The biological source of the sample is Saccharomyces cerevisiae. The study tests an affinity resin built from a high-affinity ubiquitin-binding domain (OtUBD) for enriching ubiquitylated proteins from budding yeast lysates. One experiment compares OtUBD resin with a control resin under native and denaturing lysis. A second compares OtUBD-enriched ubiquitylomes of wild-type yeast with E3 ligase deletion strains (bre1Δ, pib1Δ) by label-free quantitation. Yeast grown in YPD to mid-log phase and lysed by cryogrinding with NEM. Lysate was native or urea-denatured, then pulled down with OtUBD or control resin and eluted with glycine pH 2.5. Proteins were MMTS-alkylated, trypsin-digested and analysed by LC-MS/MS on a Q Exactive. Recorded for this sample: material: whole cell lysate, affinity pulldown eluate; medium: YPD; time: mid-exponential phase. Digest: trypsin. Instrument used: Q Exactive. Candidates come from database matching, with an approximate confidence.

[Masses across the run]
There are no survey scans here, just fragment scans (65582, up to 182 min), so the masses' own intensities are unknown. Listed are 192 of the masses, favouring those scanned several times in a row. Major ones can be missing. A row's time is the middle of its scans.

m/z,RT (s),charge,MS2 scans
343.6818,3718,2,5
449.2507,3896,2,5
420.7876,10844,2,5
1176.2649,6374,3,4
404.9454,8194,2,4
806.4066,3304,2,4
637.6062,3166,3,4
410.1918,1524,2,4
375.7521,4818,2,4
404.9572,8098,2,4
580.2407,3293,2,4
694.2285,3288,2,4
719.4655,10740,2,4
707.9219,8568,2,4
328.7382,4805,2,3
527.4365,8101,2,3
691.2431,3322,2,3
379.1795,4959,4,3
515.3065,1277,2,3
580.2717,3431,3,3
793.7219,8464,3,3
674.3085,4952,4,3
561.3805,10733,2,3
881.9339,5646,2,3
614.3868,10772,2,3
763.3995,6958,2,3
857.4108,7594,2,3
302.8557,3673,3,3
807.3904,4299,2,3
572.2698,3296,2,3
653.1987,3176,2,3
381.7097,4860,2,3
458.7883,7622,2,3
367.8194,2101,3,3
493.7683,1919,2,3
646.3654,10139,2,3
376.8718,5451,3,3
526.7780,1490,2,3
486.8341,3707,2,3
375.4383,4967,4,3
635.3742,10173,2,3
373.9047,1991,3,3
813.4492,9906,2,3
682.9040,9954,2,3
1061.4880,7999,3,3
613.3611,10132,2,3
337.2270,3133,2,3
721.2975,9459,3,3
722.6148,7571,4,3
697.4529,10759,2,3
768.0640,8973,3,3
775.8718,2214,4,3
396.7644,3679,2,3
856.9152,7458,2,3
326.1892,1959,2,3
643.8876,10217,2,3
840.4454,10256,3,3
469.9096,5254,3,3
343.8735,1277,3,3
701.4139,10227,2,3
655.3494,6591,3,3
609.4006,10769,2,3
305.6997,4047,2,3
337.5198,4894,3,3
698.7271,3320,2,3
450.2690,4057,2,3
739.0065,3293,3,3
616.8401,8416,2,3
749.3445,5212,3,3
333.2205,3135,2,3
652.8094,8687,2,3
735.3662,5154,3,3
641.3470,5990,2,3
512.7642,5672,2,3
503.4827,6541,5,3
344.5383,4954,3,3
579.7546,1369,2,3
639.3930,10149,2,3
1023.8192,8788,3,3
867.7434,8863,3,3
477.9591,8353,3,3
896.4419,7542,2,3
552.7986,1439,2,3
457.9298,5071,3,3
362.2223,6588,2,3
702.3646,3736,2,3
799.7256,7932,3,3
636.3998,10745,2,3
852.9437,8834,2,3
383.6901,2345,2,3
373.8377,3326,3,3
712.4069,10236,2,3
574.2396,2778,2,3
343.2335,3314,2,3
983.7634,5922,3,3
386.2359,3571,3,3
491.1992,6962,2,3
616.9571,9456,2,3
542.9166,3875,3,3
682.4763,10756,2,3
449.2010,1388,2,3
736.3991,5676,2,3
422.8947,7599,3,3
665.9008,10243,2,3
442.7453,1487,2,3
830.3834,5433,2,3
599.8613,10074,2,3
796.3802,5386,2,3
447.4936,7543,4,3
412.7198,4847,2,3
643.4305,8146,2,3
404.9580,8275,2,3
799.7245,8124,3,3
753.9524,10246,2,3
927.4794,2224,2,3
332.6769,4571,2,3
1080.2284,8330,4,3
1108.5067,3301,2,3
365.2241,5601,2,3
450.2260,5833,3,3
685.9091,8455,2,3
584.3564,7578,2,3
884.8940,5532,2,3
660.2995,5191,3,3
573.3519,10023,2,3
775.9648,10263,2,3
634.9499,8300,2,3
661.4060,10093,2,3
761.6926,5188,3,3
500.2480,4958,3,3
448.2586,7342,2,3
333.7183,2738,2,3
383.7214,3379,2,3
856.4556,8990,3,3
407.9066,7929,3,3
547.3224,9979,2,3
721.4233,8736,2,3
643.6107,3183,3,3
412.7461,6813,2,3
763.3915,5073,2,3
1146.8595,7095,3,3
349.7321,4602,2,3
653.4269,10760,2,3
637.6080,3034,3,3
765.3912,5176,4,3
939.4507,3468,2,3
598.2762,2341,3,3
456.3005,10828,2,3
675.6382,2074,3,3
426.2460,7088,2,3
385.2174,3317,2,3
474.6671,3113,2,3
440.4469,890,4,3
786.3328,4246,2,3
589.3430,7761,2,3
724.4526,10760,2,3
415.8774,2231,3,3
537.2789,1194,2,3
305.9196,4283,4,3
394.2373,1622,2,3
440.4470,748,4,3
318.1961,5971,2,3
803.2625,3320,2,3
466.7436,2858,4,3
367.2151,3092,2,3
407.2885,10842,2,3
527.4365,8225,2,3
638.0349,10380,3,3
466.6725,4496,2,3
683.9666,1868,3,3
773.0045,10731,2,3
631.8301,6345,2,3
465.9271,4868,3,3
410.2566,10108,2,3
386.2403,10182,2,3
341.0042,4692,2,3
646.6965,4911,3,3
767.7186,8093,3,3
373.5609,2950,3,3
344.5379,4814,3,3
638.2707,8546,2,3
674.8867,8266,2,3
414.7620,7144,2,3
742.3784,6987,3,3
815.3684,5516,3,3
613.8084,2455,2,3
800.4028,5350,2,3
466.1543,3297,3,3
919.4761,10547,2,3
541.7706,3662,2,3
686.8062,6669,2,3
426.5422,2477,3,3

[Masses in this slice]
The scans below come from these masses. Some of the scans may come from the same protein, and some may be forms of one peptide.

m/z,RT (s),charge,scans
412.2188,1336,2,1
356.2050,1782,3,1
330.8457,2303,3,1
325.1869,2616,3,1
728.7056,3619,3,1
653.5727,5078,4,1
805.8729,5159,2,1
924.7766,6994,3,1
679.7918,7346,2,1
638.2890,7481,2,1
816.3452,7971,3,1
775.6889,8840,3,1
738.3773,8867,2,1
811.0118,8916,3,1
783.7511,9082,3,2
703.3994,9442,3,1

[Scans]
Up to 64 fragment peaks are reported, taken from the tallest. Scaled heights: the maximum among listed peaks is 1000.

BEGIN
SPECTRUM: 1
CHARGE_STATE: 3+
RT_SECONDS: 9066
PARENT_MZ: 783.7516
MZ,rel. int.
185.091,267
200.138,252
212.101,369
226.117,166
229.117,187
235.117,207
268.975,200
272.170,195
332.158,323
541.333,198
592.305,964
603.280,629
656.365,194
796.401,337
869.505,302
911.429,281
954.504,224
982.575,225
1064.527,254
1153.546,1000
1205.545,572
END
First choice: KADLIDLAN(+0.98)KLEIDGFPNYAK
Confidence: 0.50
Next best: KADLIDLANKLEIDGFPNYAK at M+1, probability 0.40
A deamidated peptide is hard to tell from a heavier isotope of the unmodified one.
Protein: Glutathione transferase 3 (GTT3, P39996)
Peak annotations (top candidate):
| m/z | ion |
|---|---|
| 200.14 | b2 |
| 212.10 | int. PN |
| 229.12 | int. DL |
| 541.33 | b5 |
| 592.31 | y5 |
| 656.37 | b6 |
| 796.40 | y7 |
| 911.43 | y8 |
| 1153.55 | y10 |

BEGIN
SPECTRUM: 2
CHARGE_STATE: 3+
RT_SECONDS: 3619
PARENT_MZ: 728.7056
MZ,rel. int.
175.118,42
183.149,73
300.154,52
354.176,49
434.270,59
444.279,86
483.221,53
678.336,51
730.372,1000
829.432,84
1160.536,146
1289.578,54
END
First choice: (+42.01)-SGIKKEPIESDEVPQQETK
Confidence: 0.90
Protein: Inositol hexakisphosphate and diphosphoinositol-pentakisphosphate kinase (VIP1, Q06685)
Peak annotations:
| m/z | ion |
|---|---|
| 300.15 | b3 |
| 354.18 | int. PQQ |
| 483.22 | int. PQQE |
| 678.34 | b12++ |
| 730.37 | y6 |
| 829.43 | y7 |
| 1160.54 | y10 |
| 1289.58 | y11 |

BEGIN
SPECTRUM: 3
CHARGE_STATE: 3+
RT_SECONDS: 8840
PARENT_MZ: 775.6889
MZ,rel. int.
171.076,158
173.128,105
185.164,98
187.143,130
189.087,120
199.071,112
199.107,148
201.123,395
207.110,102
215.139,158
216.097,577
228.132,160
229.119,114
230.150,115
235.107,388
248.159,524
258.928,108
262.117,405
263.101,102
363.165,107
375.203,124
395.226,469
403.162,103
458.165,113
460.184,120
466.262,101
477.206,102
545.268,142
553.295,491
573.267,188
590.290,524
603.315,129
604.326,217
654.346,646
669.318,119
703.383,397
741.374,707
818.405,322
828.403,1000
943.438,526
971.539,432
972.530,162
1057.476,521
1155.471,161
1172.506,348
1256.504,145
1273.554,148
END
First choice: TNFNLLDFSTDNDSSTSAFTK
Confidence: 0.99
Protein: Glutathione transferase 3 (GTT3, P39996)
Peak annotations:
| m/z | ion |
|---|---|
| 171.08 | int. ST-H2O |
| 189.09 | int. ST |
| 199.07 | b2-NH3 |
| 201.12 | int. LD-CO |
| 207.11 | int. FS-CO |
| 216.10 | b2 |
| 228.13 | int. NL |
| 229.12 | int. LD |
| 230.15 | y2-H2O |
| 235.11 | int. FS |
| 248.16 | y2 |
| 262.12 | int. NF |
| 263.10 | int. DF |
| 363.17 | b3 |
| 375.20 | int. FNL |
| 395.23 | y3 |
| 460.18 | b4-NH3 |
| 466.26 | y4 |
| 477.21 | b4 |
| 553.30 | y5 |
| 573.27 | b5-NH3 |
| 590.29 | b5 |
| 654.35 | y6 |
| 703.38 | b6 |
| 741.37 | y7 |
| 818.41 | b7 |
| 828.40 | y8 |
| 943.44 | y9 |
| 1057.48 | y10 |
| 1155.47 | y11-NH3 |
| 1172.51 | y11 |
| 1256.50 | y12-NH3 |
| 1273.55 | y12 |

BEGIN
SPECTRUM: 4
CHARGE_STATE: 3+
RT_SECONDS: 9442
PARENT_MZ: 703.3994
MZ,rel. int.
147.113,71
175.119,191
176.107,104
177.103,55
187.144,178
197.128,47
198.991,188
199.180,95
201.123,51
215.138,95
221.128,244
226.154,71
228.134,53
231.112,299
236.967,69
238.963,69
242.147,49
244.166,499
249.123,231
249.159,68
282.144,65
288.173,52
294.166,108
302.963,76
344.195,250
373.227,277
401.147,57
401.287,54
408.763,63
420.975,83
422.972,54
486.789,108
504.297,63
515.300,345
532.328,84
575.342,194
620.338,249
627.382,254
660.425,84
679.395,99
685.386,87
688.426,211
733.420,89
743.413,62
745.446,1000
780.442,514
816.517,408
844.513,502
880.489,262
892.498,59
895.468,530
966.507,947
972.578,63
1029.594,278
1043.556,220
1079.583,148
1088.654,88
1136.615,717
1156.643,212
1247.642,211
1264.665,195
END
First choice: HRPIALGVQGLADTFMLLR
Confidence: 0.99
Protein: Ribonucleoside-diphosphate reductase large chain 1 (RNR1, P21524)
Peak annotations:
| m/z | ion |
|---|---|
| 175.12 | y1 |
| 221.13 | int. TF-CO |
| 228.13 | int. VQ |
| 231.11 | int. TF-H2O |
| 249.12 | int. TF |
| 288.17 | b5++ |
| 294.17 | b2 |
| 373.23 | b7++ |
| 401.29 | y3 |
| 486.79 | b9++ |
| 504.30 | b4 |
| 515.30 | b10++ |
| 532.33 | y4 |
| 575.34 | b5 |
| 660.43 | a6 |
| 679.40 | y5 |
| 688.43 | b6 |
| 745.45 | b7 |
| 780.44 | y6 |
| 816.52 | a8 |
| 844.51 | b8 |
| 895.47 | y7 |
| 966.51 | y8 |
| 972.58 | b9 |
| 1029.59 | b10 |
| 1079.58 | y9 |
| 1136.62 | y10 |
| 1247.64 | y11-NH3 |
| 1264.67 | y11 |

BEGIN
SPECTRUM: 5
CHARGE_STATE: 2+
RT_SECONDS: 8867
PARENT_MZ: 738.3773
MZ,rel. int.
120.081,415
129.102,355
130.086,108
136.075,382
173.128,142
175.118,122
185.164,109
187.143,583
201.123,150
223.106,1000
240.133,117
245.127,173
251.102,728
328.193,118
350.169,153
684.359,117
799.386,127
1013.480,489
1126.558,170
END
First choice: SYVIDVN(+0.98)GFSFVK
Confidence: 0.85
Protein: Inositol hexakisphosphate and diphosphoinositol-pentakisphosphate kinase (VIP1, Q06685)
Peak annotations:
| m/z | ion |
|---|---|
| 120.08 | immonium F |
| 129.10 | y1-H2O |
| 130.09 | y1-NH3 |
| 136.08 | immonium Y |
| 223.11 | a2 |
| 251.10 | b2 |
| 350.17 | b3 |
| 684.36 | y6 |
| 799.39 | y7 |
| 1013.48 | y9 |
| 1126.56 | y10 |

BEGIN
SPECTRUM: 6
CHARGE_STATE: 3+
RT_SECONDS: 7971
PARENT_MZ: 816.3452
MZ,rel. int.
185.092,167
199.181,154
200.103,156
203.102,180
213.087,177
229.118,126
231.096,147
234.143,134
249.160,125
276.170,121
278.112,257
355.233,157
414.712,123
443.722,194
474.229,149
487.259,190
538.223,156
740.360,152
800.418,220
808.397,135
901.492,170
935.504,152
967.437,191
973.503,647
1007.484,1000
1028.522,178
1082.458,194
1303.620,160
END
First choice: TEGSYIYEQFM(+15.99)DTDNFEDVK
Confidence: 0.60
Protein: Inositol hexakisphosphate and diphosphoinositol-pentakisphosphate kinase (VIP1, Q06685), if the peptide is right
Peak annotations:
| m/z | ion |
|---|---|
| 203.10 | a2 |
| 213.09 | b2-H2O |
| 231.10 | b2 |
| 538.22 | b5 |
| 967.44 | y8 |
| 1082.46 | y9 |

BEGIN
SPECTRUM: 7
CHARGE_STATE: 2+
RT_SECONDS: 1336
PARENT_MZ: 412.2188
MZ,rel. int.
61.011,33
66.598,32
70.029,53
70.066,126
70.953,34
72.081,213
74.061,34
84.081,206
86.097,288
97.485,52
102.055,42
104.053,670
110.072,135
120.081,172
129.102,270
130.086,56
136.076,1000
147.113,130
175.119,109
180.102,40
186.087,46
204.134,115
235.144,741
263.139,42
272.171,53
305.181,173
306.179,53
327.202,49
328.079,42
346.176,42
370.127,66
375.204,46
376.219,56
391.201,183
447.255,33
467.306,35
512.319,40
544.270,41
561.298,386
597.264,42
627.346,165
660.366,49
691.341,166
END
First choice: YVNAATGK
Confidence: 0.99
Protein: Ribonucleoside-diphosphate reductase large chain 1 (RNR1, P21524)
Peak annotations:
| m/z | ion |
|---|---|
| 72.08 | immonium V |
| 74.06 | immonium T |
| 84.08 | immonium K-NH3 |
| 129.10 | y1-H2O |
| 130.09 | y1-NH3 |
| 136.08 | immonium Y |
| 147.11 | y1 |
| 180.10 | y4-NH3++ |
| 186.09 | int. NA |
| 204.13 | y2 |
| 235.14 | a2 |
| 263.14 | b2 |
| 305.18 | y3 |
| 376.22 | y4 |
| 447.26 | y5 |
| 544.27 | y6-NH3 |
| 561.30 | y6 |
| 660.37 | y7 |

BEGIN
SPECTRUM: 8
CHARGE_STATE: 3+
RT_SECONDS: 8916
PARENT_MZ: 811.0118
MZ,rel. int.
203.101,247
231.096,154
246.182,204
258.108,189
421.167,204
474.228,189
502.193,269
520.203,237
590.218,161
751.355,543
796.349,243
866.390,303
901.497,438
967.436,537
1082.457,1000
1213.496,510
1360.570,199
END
First choice: TEGSYIYEQFMDTDNFEDVK
Confidence: 0.90
Protein: Inositol hexakisphosphate and diphosphoinositol-pentakisphosphate kinase (VIP1, Q06685)
Peak annotations:
| m/z | ion |
|---|---|
| 203.10 | a2 |
| 231.10 | b2 |
| 246.18 | y2 |
| 258.11 | int. EQ |
| 421.17 | int. YEQ |
| 520.20 | b5-H2O |
| 751.36 | y6 |
| 796.35 | b7-H2O |
| 866.39 | y7 |
| 967.44 | y8 |
| 1082.46 | y9 |
| 1213.50 | y10 |
| 1360.57 | y11 |

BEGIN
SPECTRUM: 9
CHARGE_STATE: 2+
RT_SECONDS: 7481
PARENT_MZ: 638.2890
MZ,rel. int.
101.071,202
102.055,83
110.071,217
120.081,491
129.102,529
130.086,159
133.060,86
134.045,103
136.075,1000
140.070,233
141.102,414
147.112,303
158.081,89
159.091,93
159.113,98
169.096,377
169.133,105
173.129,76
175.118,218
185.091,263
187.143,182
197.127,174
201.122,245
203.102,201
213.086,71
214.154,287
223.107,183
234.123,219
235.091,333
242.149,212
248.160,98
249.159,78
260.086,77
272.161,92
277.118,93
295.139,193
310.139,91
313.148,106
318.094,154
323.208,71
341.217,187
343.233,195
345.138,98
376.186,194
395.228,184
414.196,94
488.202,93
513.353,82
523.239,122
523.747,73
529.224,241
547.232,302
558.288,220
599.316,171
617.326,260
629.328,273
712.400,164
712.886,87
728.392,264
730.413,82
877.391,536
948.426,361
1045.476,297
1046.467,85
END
First choice: ETPAC(+45.99)VAYFTK
Confidence: 0.99
Protein: Inositol hexakisphosphate and diphosphoinositol-pentakisphosphate kinase (VIP1, Q06685)
Peak annotations:
| m/z | ion |
|---|---|
| 102.06 | a1 |
| 120.08 | immonium F |
| 129.10 | y1-H2O |
| 130.09 | y1-NH3 |
| 136.08 | immonium Y |
| 147.11 | y1 |
| 203.10 | a2 |
| 213.09 | b2-H2O |
| 248.16 | y2 |
| 310.14 | b3-H2O |
| 318.09 | int. PAC(+45.99) |
| 395.23 | y3 |
| 523.24 | y9++ |
| 558.29 | y4 |
| 629.33 | y5 |
| 728.39 | y6 |
| 877.39 | y7 |
| 948.43 | y8 |
| 1045.48 | y9 |

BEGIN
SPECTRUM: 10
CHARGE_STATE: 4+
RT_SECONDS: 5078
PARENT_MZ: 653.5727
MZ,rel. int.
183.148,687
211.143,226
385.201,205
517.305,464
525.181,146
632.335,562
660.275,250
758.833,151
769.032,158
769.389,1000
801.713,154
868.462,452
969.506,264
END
First choice: LPPPGIQDDHSEENLTVHDTLQR
Confidence: 0.90
Protein: Inositol hexakisphosphate and diphosphoinositol-pentakisphosphate kinase (VIP1, Q06685)
Peak annotations:
| m/z | ion |
|---|---|
| 183.15 | a2 |
| 211.14 | b2 |
| 385.20 | y6++ |
| 517.31 | y4 |
| 632.34 | y5 |
| 769.39 | y6 |
| 868.46 | y7 |
| 969.51 | y8 |

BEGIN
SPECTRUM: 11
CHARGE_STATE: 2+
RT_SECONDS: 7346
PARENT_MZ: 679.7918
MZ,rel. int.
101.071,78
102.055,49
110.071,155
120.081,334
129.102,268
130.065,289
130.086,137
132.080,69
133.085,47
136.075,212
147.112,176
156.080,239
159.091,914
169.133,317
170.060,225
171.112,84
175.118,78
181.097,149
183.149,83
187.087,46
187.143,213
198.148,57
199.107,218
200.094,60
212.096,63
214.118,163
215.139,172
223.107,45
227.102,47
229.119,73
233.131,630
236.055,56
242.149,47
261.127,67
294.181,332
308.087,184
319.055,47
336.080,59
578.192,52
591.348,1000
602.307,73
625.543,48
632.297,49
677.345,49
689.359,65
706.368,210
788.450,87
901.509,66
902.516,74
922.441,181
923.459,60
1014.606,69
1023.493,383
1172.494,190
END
First choice: WC(+45.99)TSEDPSLFK
Confidence: 0.99
Protein: Inositol hexakisphosphate and diphosphoinositol-pentakisphosphate kinase (VIP1, Q06685)
Peak annotations:
| m/z | ion |
|---|---|
| 102.06 | immonium E |
| 120.08 | immonium F |
| 129.10 | y1-H2O |
| 130.09 | y1-NH3 |
| 147.11 | y1 |
| 159.09 | immonium W |
| 294.18 | y2 |
| 308.09 | a2 |
| 336.08 | b2 |
| 591.35 | y5 |
| 689.36 | y6-NH3 |
| 706.37 | y6 |
| 922.44 | y8 |
| 1023.49 | y9 |
| 1172.49 | y10 |

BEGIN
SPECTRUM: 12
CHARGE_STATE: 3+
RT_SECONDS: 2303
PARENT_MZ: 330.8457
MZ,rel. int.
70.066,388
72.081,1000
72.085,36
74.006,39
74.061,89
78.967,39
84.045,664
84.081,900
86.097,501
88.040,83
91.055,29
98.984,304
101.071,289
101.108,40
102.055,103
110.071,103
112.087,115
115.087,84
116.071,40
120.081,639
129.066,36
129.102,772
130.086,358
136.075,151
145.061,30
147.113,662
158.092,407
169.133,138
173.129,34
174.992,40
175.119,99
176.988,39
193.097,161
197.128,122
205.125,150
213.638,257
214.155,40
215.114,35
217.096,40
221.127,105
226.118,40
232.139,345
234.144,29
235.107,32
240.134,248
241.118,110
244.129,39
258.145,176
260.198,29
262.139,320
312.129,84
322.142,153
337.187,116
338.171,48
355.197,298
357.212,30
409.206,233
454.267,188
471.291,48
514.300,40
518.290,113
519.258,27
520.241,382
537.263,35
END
First choice: KEPVQFDK
Confidence: 0.99
Protein: Ribonucleoside-diphosphate reductase large chain 1 (RNR1, P21524) (or a close relative)
Peak annotations:
| m/z | ion |
|---|---|
| 70.07 | immonium P |
| 72.08 | immonium V |
| 74.06 | y1++ |
| 84.05 | immonium E-H2O |
| 84.08 | immonium K-NH3 |
| 88.04 | immonium D |
| 101.07 | immonium Q |
| 101.11 | a1 |
| 102.06 | immonium E |
| 120.08 | immonium F |
| 129.10 | y1-H2O |
| 130.09 | y1-NH3 |
| 147.11 | y1 |
| 169.13 | int. PV-CO |
| 197.13 | int. PV |
| 240.13 | b2-H2O |
| 241.12 | b2-NH3 |
| 244.13 | y2-H2O |
| 258.15 | b2 |
| 262.14 | y2 |
| 337.19 | b3-H2O |
| 338.17 | b3-NH3 |
| 355.20 | b3 |
| 409.21 | y3 |
| 454.27 | b4 |
| 519.26 | y4-H2O |
| 520.24 | y4-NH3 |
| 537.26 | y4 |

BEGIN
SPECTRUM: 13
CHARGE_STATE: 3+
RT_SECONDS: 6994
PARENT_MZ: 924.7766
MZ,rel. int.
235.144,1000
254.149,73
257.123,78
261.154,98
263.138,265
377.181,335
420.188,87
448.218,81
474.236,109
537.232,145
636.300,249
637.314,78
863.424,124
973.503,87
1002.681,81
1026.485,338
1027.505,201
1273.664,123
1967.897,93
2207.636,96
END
First choice: YVNAATGKPAPM(+15.99)ISDDVYNIVM(+15.99)ENK
Confidence: 0.90
Protein: Ribonucleoside-diphosphate reductase large chain 1 (RNR1, P21524)
Peak annotations:
| m/z | ion |
|---|---|
| 235.14 | a2 |
| 257.12 | int. NAA |
| 261.15 | y2 |
| 263.14 | b2 |
| 377.18 | b3 |
| 448.22 | b4 |
| 474.24 | int. NIVM(+15.99) |
| 537.23 | y4 |
| 636.30 | y5 |
| 863.42 | y7 |
| 973.50 | b10 |
| 1026.49 | y8 |
| 1967.90 | y17 |

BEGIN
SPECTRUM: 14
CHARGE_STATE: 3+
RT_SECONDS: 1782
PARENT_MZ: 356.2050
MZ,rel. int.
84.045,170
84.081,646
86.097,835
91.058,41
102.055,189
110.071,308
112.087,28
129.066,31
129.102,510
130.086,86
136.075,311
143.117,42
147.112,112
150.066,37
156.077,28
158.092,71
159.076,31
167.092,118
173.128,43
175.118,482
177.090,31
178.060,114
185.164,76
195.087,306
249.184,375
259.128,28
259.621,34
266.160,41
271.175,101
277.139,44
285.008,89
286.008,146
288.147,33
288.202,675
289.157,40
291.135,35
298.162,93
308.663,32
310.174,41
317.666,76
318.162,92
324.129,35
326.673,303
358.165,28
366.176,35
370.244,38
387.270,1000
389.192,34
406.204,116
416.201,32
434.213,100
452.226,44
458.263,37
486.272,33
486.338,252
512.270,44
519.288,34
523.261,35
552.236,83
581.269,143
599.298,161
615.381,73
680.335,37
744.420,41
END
First choice: GHKEEVVIR
Confidence: 0.99
Protein: Inositol hexakisphosphate and diphosphoinositol-pentakisphosphate kinase (VIP1, Q06685)
Peak annotations:
| m/z | ion |
|---|---|
| 84.05 | immonium E-H2O |
| 84.08 | immonium K-NH3 |
| 86.10 | immonium L/I |
| 102.06 | immonium E |
| 110.07 | immonium H |
| 112.09 | immonium R-NH3 |
| 158.09 | y1-NH3 |
| 167.09 | a2 |
| 175.12 | y1 |
| 195.09 | b2 |
| 266.16 | int. HK |
| 271.18 | y2-NH3 |
| 288.20 | y2 |
| 291.14 | b5++ |
| 370.24 | y3-NH3 |
| 387.27 | y3 |
| 434.21 | b4-H2O |
| 452.23 | b4 |
| 486.34 | y4 |
| 581.27 | b5 |
| 615.38 | y5 |
| 680.34 | b6 |
| 744.42 | y6 |

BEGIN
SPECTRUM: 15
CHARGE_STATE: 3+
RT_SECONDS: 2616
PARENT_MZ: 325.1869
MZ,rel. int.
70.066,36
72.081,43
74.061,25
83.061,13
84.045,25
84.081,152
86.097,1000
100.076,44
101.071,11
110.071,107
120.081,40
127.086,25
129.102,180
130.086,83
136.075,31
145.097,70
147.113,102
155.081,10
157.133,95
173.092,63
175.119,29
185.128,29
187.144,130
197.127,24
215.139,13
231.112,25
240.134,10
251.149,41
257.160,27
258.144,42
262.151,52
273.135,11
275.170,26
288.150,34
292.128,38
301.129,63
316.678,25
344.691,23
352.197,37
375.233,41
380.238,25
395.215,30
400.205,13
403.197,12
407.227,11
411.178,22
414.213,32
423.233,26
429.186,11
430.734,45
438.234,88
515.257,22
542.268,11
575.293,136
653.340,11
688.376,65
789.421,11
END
First choice: LATLHYQK
Confidence: 0.99
Protein: 26S proteasome regulatory subunit RPN6 (RPN6, Q12377)
Peak annotations:
| m/z | ion |
|---|---|
| 74.06 | y1++ |
| 84.05 | immonium Q-NH3 |
| 84.08 | immonium K-NH3 |
| 86.10 | immonium L/I |
| 101.07 | immonium Q |
| 110.07 | immonium H |
| 129.10 | y1-H2O |
| 130.09 | y1-NH3 |
| 136.08 | immonium Y |
| 145.10 | int. AT-CO |
| 147.11 | y1 |
| 155.08 | int. AT-H2O |
| 157.13 | a2 |
| 173.09 | int. AT |
| 185.13 | b2 |
| 187.14 | int. TL-CO |
| 197.13 | int. TL-H2O |
| 215.14 | int. TL |
| 251.15 | int. LH |
| 257.16 | y2-H2O |
| 258.14 | y2-NH3 |
| 273.14 | int. HY-CO |
| 275.17 | y2 |
| 288.15 | y4++ |
| 292.13 | int. YQ |
| 301.13 | int. HY |
| 344.69 | y5++ |
| 352.20 | int. TLH |
| 395.22 | y6++ |
| 414.21 | int. LHY |
| 423.23 | int. ATLH |
| 429.19 | int. HYQ |
| 430.73 | y7++ |
| 438.23 | y3 |
| 515.26 | int. TLHY |
| 542.27 | int. LHYQ |
| 575.29 | y4 |
| 688.38 | y5 |
| 789.42 | y6 |

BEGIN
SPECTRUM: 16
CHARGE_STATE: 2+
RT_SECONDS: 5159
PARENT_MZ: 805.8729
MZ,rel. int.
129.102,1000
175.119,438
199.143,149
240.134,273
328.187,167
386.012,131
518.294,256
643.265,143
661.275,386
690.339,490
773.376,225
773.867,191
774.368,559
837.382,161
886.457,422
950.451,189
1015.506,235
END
First choice: (-17.03)-QYEKELM(+15.99)GDELTR
Confidence: 0.90
Protein: 26S proteasome regulatory subunit RPN6 (RPN6, Q12377)
Peak annotations:
| m/z | ion |
|---|---|
| 175.12 | y1 |
| 518.29 | y4 |
| 643.27 | b5-H2O |
| 661.28 | b5 |
| 690.34 | y6 |
| 773.38 | y7-CH4SO |
| 774.37 | b6 |
| 837.38 | y7 |
| 950.45 | y8 |
| 1015.51 | y9-CH4SO |

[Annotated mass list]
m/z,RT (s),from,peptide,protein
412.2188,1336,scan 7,YVNAATGK,RNR1
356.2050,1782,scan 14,GHKEEVVIR,VIP1
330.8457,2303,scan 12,KEPVQFDK,RNR1 (or a close relative)
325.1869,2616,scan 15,LATLHYQK,RPN6
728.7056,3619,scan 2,(+42.01)-SGIKKEPIESDEVPQQETK,VIP1
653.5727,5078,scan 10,LPPPGIQDDHSEENLTVHDTLQR,VIP1
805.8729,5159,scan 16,(-17.03)-QYEKELM(+15.99)GDELTR,RPN6
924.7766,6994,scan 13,YVNAATGKPAPM(+15.99)ISDDVYNIVM(+15.99)ENK,RNR1
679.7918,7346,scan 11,WC(+45.99)TSEDPSLFK,VIP1
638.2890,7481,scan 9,ETPAC(+45.99)VAYFTK,VIP1
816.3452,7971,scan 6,TEGSYIYEQFM(+15.99)DTDNFEDVK (uncertain),"VIP1, if the peptide is right"
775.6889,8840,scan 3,TNFNLLDFSTDNDSSTSAFTK,GTT3
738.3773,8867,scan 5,SYVIDVN(+0.98)GFSFVK,VIP1
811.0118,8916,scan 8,TEGSYIYEQFMDTDNFEDVK,VIP1
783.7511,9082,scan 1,KADLIDLAN(+0.98)KLEIDGFPNYAK (uncertain),GTT3
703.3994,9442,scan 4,HRPIALGVQGLADTFMLLR,RNR1

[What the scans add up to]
- Scans 1 and 3: 2 peptides of Glutathione transferase 3 (GTT3, P39996). These scans cover residues 12-32 and 137-157 of its 337 residues.
- Scans 2, 5, 8, 9, 10, 11 and 14: 7 peptides of Inositol hexakisphosphate and diphosphoinositol-pentakisphosphate kinase (VIP1, Q06685). These scans cover residues 2-20, 67-89, 395-414, 483-495, 572-580, 792-802 and 980-990 of its 1146 residues. Scan 6 may belong here too.
- Scans 4, 7, 12 and 13: 4 peptides of Ribonucleoside-diphosphate reductase large chain 1 (RNR1, P21524). These scans cover residues 10-17, 104-128 and 502-520 of its 888 residues. 1 of the peptides could also come from a close relative.
- Scans 15 and 16: 2 peptides of 26S proteasome regulatory subunit RPN6 (RPN6, Q12377). These scans cover residues 141-148 and 320-332 of its 434 residues.